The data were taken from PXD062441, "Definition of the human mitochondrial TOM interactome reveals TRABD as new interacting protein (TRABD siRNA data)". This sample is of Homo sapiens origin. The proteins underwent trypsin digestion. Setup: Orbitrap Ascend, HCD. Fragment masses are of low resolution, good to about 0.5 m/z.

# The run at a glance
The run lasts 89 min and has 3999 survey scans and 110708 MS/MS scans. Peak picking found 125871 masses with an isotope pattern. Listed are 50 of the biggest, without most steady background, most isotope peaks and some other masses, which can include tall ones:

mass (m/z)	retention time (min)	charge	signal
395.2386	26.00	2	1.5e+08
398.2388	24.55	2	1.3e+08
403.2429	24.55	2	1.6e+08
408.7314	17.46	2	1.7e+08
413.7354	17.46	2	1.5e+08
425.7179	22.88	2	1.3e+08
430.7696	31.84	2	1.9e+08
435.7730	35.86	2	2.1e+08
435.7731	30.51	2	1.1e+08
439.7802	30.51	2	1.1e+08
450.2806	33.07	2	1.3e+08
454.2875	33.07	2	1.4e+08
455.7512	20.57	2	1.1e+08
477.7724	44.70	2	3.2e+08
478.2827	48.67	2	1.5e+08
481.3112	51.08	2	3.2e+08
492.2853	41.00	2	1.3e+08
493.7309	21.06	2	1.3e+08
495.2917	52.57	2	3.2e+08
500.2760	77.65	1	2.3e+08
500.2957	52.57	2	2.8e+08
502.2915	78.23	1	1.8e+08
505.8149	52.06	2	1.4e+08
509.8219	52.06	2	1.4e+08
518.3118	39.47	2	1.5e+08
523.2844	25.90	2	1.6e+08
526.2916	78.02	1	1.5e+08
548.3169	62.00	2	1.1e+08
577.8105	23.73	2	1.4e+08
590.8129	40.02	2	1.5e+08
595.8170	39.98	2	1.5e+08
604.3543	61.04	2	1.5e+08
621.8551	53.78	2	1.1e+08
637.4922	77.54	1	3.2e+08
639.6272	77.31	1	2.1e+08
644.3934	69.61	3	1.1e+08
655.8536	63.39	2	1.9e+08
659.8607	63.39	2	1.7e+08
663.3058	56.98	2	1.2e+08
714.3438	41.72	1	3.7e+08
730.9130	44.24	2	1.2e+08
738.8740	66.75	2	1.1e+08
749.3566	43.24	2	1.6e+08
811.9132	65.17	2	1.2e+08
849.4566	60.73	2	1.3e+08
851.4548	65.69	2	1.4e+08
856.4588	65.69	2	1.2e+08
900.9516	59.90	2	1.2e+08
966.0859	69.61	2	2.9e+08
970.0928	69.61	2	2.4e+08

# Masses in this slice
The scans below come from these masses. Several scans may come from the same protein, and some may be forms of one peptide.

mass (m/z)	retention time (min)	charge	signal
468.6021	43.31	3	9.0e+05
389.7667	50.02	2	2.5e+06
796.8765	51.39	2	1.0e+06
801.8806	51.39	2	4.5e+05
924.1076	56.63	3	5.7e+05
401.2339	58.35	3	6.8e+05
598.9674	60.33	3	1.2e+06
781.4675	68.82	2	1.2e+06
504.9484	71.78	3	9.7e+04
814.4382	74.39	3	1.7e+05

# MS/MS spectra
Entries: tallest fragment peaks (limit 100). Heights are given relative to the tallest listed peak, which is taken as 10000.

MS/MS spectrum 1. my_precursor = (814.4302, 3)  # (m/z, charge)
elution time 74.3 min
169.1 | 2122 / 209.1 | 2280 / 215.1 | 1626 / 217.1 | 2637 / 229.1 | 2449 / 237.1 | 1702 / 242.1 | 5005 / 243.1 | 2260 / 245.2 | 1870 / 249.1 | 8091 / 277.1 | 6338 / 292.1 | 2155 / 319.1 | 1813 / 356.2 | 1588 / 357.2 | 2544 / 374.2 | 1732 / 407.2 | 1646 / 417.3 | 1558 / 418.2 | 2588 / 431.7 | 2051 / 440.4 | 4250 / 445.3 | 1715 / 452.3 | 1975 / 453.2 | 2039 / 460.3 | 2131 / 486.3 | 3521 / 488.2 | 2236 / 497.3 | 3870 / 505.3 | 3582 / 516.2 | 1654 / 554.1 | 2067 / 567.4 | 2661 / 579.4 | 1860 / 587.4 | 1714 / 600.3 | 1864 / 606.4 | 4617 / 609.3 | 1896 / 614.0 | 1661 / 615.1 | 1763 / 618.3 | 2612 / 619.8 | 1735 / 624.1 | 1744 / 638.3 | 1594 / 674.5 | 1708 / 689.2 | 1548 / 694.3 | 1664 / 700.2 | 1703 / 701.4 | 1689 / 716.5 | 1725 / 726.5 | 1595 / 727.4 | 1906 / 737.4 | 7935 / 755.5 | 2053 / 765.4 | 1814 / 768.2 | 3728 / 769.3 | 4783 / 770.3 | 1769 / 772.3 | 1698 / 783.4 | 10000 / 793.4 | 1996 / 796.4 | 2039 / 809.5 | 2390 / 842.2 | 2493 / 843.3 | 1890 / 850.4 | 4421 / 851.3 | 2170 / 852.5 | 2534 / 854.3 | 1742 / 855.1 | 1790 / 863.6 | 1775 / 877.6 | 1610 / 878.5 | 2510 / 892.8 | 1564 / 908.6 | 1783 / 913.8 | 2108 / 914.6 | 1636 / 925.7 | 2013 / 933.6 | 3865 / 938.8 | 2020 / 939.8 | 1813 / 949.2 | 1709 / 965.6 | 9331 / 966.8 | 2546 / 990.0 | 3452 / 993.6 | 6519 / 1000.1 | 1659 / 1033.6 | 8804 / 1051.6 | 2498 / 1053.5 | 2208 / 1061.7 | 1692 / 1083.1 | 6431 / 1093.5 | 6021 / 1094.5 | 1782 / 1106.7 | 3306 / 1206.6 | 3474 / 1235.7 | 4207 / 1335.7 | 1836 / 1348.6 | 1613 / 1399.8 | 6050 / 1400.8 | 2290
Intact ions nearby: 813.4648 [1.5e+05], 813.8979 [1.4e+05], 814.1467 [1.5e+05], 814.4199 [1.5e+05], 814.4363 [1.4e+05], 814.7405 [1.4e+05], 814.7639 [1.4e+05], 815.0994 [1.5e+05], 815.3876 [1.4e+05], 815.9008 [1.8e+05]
Labelled peaks:
ion	m/z
y2	242.1
a2	249.1
b2	277.1
y3	357.2
y4	488.2
y5	587.4
y12^2	700.2
b13-H2O^2	755.5
y13^2	768.2
b7	793.4
b15^2	877.6
y16^2	933.6
y17^2	990.0
y18^2	1033.6
y19^2	1083.1
y12	1399.8
y12 M+1	1400.8
Candidates:
  YLVSLGC[Carbamidomethyl]IK[Label:13C(6)15N(2)]PLC[Carbamidomethyl]DLLTVMDSK[Label:13C(6)15N(2)] (confidence 99%)

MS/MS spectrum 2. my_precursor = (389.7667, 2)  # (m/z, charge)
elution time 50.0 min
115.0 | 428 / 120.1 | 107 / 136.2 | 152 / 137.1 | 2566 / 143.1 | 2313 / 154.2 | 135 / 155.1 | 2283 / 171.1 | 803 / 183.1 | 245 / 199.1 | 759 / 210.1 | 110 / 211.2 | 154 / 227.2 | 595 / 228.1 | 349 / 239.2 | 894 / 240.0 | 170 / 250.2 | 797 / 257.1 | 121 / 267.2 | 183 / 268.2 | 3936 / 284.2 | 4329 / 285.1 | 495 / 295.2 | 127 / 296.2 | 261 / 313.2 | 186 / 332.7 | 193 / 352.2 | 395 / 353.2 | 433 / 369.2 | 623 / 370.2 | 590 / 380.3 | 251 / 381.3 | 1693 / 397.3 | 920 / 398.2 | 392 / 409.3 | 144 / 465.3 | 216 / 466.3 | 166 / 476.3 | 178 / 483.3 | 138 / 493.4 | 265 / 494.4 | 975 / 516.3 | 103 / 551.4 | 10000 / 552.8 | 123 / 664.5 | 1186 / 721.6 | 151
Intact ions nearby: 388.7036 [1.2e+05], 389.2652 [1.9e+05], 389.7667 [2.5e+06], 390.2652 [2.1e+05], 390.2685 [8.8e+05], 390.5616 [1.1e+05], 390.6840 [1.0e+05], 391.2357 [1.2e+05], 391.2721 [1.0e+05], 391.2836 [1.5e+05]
Labelled peaks:
ion	m/z
b2	115.0
y1-H2O	137.1
y1	155.1
b3	228.1
y2-H2O	250.2
y2	268.2
b4	285.1
b5-H2O	380.3
y3	381.3
b6-H2O	493.4
y4	494.4
y5	551.4
y6	664.5
Candidates:
  GGLGLILK[Label:13C(6)15N(2)] (confidence 99%)

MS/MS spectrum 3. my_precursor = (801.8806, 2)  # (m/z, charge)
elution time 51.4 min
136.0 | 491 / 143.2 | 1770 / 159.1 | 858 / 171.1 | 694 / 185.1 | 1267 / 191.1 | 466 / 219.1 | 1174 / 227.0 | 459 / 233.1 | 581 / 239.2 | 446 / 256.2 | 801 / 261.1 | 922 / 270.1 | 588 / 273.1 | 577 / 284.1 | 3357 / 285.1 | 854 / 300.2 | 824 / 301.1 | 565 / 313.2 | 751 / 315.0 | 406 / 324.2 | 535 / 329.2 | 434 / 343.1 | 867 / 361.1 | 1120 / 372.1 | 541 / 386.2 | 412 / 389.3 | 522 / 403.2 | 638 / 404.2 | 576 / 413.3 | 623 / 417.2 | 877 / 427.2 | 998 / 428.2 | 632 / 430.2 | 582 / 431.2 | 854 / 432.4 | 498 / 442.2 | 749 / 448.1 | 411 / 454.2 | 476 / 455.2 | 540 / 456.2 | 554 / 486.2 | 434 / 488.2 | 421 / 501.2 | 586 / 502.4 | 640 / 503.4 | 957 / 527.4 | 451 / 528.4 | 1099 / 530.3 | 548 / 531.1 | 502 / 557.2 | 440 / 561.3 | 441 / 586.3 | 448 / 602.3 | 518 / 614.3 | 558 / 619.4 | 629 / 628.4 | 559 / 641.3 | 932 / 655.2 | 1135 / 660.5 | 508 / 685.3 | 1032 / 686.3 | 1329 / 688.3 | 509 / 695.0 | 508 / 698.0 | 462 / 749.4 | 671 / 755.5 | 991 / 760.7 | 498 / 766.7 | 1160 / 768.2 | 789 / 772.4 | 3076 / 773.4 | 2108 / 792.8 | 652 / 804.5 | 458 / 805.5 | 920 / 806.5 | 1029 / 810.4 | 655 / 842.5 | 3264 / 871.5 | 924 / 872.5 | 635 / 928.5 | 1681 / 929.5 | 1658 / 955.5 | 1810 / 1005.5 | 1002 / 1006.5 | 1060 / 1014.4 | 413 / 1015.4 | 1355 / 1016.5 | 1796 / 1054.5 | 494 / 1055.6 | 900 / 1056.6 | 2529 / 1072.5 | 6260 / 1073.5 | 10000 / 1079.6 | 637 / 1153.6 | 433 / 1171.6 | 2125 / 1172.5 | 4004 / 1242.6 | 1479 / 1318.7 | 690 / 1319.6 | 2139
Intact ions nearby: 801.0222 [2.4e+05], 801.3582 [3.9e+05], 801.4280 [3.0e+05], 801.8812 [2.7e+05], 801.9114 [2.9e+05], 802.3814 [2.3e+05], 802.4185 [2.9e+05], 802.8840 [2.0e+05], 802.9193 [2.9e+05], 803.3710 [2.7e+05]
Labelled peaks:
ion	m/z
imm W	159.1
y1	185.1
b3-H2O	343.1
b3	361.1
y4	427.2
y5	528.4
y6	641.3
y7	755.5
y8	842.5
y9	955.5
y10	1056.6
y11	1242.6
Candidates:
  EAC[Carbamidomethyl]WTISNITAGNR[Label:13C(6)15N(4)] (confidence 90%)

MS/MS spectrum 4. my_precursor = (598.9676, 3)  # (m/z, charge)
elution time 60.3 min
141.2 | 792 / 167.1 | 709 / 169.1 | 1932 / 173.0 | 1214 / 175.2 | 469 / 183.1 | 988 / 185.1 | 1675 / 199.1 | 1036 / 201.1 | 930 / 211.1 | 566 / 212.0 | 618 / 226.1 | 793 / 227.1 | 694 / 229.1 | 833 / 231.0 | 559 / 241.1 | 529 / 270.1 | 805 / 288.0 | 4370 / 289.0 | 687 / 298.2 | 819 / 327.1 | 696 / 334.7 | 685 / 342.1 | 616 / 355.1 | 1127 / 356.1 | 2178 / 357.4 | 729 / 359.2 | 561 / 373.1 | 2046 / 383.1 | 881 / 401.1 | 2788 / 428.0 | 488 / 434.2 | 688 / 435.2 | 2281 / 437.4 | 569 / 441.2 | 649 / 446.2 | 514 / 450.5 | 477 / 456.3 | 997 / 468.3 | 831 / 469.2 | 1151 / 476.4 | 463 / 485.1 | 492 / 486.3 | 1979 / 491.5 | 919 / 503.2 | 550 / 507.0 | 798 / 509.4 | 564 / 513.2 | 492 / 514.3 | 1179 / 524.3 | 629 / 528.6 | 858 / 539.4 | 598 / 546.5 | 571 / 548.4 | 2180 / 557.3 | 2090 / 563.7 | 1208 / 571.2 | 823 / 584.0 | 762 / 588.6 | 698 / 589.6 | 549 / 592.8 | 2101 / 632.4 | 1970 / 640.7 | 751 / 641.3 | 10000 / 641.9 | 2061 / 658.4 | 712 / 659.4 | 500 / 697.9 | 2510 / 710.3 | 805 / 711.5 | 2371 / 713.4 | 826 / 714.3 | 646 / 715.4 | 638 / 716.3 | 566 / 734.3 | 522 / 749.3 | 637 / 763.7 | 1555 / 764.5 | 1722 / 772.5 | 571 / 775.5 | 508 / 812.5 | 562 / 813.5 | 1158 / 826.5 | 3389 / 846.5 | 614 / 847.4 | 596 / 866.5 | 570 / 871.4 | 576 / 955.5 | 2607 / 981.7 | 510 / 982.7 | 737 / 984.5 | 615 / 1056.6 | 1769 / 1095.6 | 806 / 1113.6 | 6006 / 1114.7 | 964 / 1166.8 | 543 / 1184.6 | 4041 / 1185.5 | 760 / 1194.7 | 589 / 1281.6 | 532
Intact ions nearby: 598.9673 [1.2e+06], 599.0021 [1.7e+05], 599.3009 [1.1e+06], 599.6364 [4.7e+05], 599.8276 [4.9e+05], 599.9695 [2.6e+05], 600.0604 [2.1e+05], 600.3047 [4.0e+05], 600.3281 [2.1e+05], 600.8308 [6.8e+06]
Labelled peaks:
ion	m/z
b2	173.0
y1	185.1
b4^2	201.1
b3-H2O	270.1
b3	288.0
y2	298.2
b4	401.1
y3	435.2
a5	486.3
b5	514.3
y8^2	528.6
y4	548.4
y9^2	557.3
y10^2	592.8
y11-H2O^2	632.4
y11^2	641.3
y12^2	697.9
y5	711.5
b14^2	749.3
y6	826.5
y7	955.5
y8	1056.6
y9-H2O	1095.6
y9	1113.6
y9 M+1	1114.7
y10	1184.6
y10 M+1	1185.5
y11	1281.6
Candidates:
  GDDLLPAGTEDYIHIR[Label:13C(6)15N(4)] (confidence 99%)

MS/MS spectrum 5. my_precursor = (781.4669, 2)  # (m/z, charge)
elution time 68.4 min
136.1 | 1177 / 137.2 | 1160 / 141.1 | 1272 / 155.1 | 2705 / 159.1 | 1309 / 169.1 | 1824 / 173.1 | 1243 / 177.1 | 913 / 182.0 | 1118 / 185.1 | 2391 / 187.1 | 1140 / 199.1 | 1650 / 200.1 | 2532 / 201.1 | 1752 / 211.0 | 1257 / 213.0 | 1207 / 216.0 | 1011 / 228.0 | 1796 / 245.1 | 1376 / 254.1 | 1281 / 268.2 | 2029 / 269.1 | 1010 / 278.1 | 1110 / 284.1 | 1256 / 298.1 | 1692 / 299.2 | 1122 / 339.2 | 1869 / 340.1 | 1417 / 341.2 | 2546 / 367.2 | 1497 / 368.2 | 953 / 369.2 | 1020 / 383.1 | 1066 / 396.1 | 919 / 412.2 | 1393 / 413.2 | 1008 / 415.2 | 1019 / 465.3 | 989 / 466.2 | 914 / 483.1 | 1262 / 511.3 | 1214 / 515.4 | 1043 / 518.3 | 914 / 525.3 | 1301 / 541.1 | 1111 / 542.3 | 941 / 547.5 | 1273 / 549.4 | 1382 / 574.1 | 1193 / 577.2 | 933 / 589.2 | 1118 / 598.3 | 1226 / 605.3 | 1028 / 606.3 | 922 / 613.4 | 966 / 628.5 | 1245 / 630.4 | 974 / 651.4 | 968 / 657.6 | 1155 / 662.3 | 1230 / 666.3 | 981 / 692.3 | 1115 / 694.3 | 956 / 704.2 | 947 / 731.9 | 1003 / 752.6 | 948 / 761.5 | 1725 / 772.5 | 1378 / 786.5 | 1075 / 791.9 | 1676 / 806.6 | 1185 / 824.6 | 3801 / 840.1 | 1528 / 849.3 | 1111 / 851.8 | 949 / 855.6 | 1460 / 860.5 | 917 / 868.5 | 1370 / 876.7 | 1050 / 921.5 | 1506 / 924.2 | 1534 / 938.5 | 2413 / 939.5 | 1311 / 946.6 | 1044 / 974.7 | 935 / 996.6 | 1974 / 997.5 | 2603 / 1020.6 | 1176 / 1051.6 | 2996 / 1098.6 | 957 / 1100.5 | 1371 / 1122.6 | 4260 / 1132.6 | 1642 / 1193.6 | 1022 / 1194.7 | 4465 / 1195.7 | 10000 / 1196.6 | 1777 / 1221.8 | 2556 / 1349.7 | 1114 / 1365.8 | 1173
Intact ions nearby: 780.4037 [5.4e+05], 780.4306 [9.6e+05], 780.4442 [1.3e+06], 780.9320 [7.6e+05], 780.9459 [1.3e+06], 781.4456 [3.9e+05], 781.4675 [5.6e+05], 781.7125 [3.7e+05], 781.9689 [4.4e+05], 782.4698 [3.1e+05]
Labelled peaks:
ion	m/z
y1 or a2	185.1
b2	213.0
y2	298.1
b3	341.2
b5	511.3
y4	525.3
p-H2O^2	772.5
y7	824.6
y8-NH3	921.5
y8	938.5
y8 M+1	939.5
b10-NH3	1020.6
y9	1051.6
y10	1122.6
y11	1221.8
y12	1349.7
Candidates:
  IVQVALNGLENILR[Label:13C(6)15N(4)] (confidence 99%)

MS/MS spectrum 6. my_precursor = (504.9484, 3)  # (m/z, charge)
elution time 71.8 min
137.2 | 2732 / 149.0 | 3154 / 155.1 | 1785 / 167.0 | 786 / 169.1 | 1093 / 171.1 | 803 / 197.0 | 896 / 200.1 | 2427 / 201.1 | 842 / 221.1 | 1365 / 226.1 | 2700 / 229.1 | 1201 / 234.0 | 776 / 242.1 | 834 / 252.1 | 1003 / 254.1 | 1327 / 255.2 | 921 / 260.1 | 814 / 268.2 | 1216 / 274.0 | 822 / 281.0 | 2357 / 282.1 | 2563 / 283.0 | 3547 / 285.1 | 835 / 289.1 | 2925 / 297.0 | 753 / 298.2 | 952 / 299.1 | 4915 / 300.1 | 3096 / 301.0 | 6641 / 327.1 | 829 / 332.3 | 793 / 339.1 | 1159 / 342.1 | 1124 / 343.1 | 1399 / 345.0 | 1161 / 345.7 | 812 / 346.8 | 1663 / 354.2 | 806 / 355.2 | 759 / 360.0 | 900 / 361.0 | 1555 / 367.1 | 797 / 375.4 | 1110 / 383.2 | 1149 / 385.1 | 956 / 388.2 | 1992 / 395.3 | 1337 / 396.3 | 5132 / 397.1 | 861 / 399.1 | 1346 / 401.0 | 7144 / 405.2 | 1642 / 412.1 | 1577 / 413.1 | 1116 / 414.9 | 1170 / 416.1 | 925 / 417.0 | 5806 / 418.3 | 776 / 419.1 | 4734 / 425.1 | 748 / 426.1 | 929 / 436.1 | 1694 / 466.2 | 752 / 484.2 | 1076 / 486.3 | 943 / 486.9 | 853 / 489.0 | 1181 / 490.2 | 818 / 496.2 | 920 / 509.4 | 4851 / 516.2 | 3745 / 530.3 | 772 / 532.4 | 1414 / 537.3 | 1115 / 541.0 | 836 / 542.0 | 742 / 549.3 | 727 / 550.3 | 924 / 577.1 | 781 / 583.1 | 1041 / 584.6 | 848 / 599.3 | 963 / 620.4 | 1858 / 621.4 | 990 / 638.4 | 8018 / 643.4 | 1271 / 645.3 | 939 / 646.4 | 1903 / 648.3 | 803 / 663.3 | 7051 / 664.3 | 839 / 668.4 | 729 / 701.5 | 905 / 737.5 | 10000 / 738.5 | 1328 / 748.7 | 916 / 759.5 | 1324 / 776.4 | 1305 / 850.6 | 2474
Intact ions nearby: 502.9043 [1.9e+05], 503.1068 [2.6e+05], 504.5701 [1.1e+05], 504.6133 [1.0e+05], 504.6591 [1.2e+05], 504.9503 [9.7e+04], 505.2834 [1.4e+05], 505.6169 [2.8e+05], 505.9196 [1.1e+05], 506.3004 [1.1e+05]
Labelled peaks:
ion	m/z
y1-H2O	137.2
y1	155.1
y2	226.1
b3	388.2
y4	396.3
y4 M+1	397.1
y8^2	426.1
y5	509.4
b4	516.2
y6	638.4
y11^2	643.4
b5	663.3
b5 M+1	664.3
y7	737.5
y7 M+1	738.5
b6	776.4
y8	850.6
Candidates:
  NIC[Carbamidomethyl]QFLVEIGLAK[Label:13C(6)15N(2)] (confidence 99%)

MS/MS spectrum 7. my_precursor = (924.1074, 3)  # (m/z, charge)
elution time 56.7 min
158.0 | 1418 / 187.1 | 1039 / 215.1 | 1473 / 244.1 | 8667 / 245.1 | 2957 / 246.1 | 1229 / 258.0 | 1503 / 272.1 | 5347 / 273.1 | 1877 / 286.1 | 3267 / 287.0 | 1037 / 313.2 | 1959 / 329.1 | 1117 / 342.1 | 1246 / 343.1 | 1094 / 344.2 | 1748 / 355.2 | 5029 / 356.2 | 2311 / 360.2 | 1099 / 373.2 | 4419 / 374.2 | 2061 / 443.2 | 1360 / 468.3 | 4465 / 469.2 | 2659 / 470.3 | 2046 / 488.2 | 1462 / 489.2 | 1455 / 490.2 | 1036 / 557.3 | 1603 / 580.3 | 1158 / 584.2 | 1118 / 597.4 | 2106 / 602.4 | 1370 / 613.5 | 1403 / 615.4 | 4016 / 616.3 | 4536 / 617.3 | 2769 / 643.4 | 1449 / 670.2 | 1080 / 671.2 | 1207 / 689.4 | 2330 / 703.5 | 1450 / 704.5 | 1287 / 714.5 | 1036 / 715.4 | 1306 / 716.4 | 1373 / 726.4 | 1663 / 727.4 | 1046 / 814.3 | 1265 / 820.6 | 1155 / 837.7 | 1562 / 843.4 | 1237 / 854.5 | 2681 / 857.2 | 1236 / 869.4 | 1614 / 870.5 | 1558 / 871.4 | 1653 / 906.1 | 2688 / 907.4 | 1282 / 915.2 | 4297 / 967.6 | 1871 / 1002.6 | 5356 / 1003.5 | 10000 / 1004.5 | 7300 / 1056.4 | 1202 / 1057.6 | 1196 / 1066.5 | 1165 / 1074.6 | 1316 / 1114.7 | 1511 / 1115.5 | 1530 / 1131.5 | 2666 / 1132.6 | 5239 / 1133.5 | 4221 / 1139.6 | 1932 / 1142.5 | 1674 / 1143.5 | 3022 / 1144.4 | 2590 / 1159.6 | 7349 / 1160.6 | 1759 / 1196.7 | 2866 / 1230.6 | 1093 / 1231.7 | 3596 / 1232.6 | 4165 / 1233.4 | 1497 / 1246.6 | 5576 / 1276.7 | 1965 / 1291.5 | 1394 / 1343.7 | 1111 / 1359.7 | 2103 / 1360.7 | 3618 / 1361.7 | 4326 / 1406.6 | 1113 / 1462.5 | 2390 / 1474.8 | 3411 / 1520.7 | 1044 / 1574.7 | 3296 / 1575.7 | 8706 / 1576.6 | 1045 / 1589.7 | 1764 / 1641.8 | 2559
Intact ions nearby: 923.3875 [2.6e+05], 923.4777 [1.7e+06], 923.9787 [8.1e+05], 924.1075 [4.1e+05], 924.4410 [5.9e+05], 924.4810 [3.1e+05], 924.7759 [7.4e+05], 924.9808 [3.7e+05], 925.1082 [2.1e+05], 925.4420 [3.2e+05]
Labelled peaks:
ion	m/z
y2	313.2
y5	613.5
y6	726.4
y7	854.5
y8	967.6
y9	1066.5
y20^2	1139.6
b20^2	1143.5
y21^2	1196.7
y22^2	1276.7
b14	1575.7
b14 M+1	1576.6
y14	1641.8
Candidates:
  FAC[Carbamidomethyl]NGTVIEHPEYGEVIQLQGDQR[Label:13C(6)15N(4)] (confidence 99%)

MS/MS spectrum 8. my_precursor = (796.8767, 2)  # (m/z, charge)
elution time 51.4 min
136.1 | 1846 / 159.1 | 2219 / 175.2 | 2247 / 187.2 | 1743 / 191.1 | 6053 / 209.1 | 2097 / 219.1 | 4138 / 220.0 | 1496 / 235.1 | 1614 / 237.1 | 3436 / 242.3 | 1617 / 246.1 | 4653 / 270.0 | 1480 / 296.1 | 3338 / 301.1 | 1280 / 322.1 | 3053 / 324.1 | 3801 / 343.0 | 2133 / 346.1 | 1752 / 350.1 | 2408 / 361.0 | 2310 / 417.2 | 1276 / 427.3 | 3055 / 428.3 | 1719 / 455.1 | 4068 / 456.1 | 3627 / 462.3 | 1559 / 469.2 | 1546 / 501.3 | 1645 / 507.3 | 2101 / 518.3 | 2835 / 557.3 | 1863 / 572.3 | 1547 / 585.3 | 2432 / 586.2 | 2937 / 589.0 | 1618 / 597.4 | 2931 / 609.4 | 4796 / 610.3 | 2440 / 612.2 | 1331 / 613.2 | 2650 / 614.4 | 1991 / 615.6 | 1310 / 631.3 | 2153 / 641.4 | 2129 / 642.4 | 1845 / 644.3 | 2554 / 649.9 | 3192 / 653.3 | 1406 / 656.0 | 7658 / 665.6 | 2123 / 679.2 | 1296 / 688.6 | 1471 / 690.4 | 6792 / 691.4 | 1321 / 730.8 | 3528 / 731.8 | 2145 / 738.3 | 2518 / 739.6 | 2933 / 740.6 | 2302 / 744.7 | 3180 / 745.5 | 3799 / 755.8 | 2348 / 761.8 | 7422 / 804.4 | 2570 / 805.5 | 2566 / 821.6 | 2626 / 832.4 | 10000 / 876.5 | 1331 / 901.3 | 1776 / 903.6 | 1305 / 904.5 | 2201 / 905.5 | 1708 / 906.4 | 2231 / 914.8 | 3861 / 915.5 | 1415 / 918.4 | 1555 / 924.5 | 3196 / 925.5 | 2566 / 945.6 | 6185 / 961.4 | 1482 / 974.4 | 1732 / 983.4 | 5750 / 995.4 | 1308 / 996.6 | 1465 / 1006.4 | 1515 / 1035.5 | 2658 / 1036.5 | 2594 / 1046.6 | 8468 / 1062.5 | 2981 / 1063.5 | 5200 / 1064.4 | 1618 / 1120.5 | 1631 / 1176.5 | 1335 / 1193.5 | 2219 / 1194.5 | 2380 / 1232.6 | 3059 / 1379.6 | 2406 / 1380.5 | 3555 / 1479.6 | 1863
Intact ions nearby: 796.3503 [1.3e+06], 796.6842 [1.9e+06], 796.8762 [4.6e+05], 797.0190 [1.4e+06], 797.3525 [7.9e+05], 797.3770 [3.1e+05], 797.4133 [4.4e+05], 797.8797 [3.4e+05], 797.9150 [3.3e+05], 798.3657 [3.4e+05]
Against scan 3, the neutral mass is about 10.01 Da lighter. Recurring here: that scan's b3. Shifted by that mass: that scan's y1 to 175.2, y4 to 417.2, y5 to 518.3, y6 to 631.3, y7 to 745.5.
Labelled peaks:
ion	m/z
imm W	159.1
y1	175.2
b3-H2O	343.0
y3	346.1
b3	361.0
y4	417.2
y5-NH3	501.3
y5	518.3
y6	631.3
y7	745.5
y8	832.4
y9	945.6
y10	1046.6
b10	1176.5
y11	1232.6
Candidates:
  EAC[Carbamidomethyl]WTISNITAGNR (confidence 99%)

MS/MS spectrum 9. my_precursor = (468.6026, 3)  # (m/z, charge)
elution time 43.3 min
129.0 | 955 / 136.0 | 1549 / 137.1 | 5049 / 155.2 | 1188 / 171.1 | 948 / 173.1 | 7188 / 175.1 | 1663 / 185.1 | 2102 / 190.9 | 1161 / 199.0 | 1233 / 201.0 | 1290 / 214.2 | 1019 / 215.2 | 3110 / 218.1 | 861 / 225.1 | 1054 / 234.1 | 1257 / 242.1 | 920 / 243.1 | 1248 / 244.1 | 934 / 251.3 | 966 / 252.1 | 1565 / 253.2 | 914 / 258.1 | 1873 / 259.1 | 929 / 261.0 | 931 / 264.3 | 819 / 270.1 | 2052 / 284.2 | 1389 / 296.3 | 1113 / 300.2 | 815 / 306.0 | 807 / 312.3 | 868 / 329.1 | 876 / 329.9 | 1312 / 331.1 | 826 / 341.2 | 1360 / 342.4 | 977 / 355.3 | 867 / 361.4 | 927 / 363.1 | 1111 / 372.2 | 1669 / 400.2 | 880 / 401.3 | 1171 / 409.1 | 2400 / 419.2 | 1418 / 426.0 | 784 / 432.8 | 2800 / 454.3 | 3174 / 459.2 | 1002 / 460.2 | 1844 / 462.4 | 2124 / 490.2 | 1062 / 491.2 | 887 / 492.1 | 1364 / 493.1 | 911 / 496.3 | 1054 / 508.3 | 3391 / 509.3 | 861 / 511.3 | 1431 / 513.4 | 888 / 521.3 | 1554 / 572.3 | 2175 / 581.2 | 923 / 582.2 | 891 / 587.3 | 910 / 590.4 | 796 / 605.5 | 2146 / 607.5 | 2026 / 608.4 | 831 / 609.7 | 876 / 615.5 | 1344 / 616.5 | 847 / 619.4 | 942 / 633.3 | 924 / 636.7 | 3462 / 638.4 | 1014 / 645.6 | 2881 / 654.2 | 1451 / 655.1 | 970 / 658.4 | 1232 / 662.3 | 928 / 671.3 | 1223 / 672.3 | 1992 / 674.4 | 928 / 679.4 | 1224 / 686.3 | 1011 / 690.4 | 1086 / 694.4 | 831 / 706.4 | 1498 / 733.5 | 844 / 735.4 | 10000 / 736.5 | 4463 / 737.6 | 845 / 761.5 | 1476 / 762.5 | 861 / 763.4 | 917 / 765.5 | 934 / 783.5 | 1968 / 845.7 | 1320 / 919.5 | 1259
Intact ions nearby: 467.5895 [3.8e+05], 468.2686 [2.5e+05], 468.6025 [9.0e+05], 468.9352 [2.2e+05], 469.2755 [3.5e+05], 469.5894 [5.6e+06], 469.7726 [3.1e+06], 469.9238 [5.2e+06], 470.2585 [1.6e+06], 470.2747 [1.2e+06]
Labelled peaks:
ion	m/z
y1-H2O	137.1
y1	155.2
a2	215.2
b2	243.1
y2	270.1
y3	341.2
b3	372.2
b7^2	419.2
y4	454.3
y6	654.2
y7	783.5
y8	919.5
Candidates:
  LEELK[Label:13C(6)15N(2)]ESILADK[Label:13C(6)15N(2)] (confidence 99%)

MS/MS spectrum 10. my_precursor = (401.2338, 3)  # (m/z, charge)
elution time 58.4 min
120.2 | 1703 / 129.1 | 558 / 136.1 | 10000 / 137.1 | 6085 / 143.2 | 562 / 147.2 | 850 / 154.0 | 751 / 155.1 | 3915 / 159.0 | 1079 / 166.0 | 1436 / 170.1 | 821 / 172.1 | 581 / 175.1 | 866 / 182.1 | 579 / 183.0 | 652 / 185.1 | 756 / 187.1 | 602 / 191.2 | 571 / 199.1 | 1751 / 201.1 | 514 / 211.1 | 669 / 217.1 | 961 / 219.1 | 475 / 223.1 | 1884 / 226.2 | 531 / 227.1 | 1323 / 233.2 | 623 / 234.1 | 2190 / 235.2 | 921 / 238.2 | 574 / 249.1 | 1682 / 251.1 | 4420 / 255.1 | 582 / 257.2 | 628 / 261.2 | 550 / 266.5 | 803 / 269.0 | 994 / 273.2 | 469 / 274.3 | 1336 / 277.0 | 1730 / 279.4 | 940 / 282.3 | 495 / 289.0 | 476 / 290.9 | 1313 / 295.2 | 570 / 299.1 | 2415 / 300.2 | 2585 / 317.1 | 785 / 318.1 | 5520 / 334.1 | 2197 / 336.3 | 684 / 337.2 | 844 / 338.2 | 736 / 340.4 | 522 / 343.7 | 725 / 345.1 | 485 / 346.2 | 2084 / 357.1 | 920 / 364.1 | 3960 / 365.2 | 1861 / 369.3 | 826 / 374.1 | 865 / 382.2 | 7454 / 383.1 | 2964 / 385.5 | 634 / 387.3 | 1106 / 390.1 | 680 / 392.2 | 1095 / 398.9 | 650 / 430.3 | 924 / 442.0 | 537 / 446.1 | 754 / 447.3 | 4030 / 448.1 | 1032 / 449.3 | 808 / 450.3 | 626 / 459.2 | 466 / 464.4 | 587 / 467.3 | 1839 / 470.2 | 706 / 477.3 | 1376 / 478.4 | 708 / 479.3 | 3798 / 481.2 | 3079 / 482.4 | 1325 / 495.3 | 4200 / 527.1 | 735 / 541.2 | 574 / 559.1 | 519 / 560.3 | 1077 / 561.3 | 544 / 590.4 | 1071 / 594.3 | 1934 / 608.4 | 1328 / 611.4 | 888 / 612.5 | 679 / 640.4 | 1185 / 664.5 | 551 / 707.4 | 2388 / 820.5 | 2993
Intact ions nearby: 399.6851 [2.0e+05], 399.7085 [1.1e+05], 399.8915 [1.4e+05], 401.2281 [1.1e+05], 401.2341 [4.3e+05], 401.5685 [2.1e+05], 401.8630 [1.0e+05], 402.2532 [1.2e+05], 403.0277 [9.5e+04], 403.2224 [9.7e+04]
Labelled peaks:
ion	m/z
imm Y	136.1
y1	155.1
a2	217.1
b2-H2O	227.1
y2-H2O	300.2
y2	318.1
b3-H2O	364.1
b3	382.2
b4-H2O	477.3
y7^2	479.3
y3	481.2
y3 M+1	482.4
b4	495.3
y4	594.3
b5	608.4
y5	707.4
y6	820.5
Candidates:
  MIHILLYYK[Label:13C(6)15N(2)] (confidence 99%)

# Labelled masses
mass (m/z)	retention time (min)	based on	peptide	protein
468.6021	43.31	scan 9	LEELK[Label:13C(6)15N(2)]ESILADK[Label:13C(6)15N(2)]	PSMD10
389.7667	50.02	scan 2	GGLGLILK[Label:13C(6)15N(2)]	PSMD10
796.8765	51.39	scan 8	EAC[Carbamidomethyl]WTISNITAGNR	KPNA6 (or a close relative)
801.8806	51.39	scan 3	EAC[Carbamidomethyl]WTISNITAGNR[Label:13C(6)15N(4)]	KPNA6 (or a close relative)
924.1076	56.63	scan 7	FAC[Carbamidomethyl]NGTVIEHPEYGEVIQLQGDQR[Label:13C(6)15N(4)]	EIF1 (or a close relative)
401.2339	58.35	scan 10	MIHILLYYK[Label:13C(6)15N(2)]	PSMD10
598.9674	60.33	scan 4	GDDLLPAGTEDYIHIR[Label:13C(6)15N(4)]	EIF1 (or a close relative)
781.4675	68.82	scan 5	IVQVALNGLENILR[Label:13C(6)15N(4)]	KPNA6 (or a close relative)
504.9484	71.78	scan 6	NIC[Carbamidomethyl]QFLVEIGLAK[Label:13C(6)15N(2)]	EIF1
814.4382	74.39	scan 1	YLVSLGC[Carbamidomethyl]IK[Label:13C(6)15N(2)]PLC[Carbamidomethyl]DLLTVMDSK[Label:13C(6)15N(2)]	KPNA6

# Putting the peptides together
- Scans 1, 3, 5 and 8: 3 peptides of Importin subunit alpha-7 (KPNA6, O60684). These scans cover residues 355-368 and 416-450 of its 536 residues. 2 of the peptides could also come from a close relative.
- Scans 2, 9 and 10: 3 peptides of 26S proteasome non-ATPase regulatory subunit 10 (PSMD10, O75832). These scans cover residues 19-30, 154-162 and 214-221 of its 226 residues.
- Scans 4, 6 and 7: 3 peptides of Eukaryotic translation initiation factor 1 (EIF1, P41567). These scans cover residues 19-34, 67-90 and 92-104 of its 113 residues. 2 of the peptides could also come from a close relative.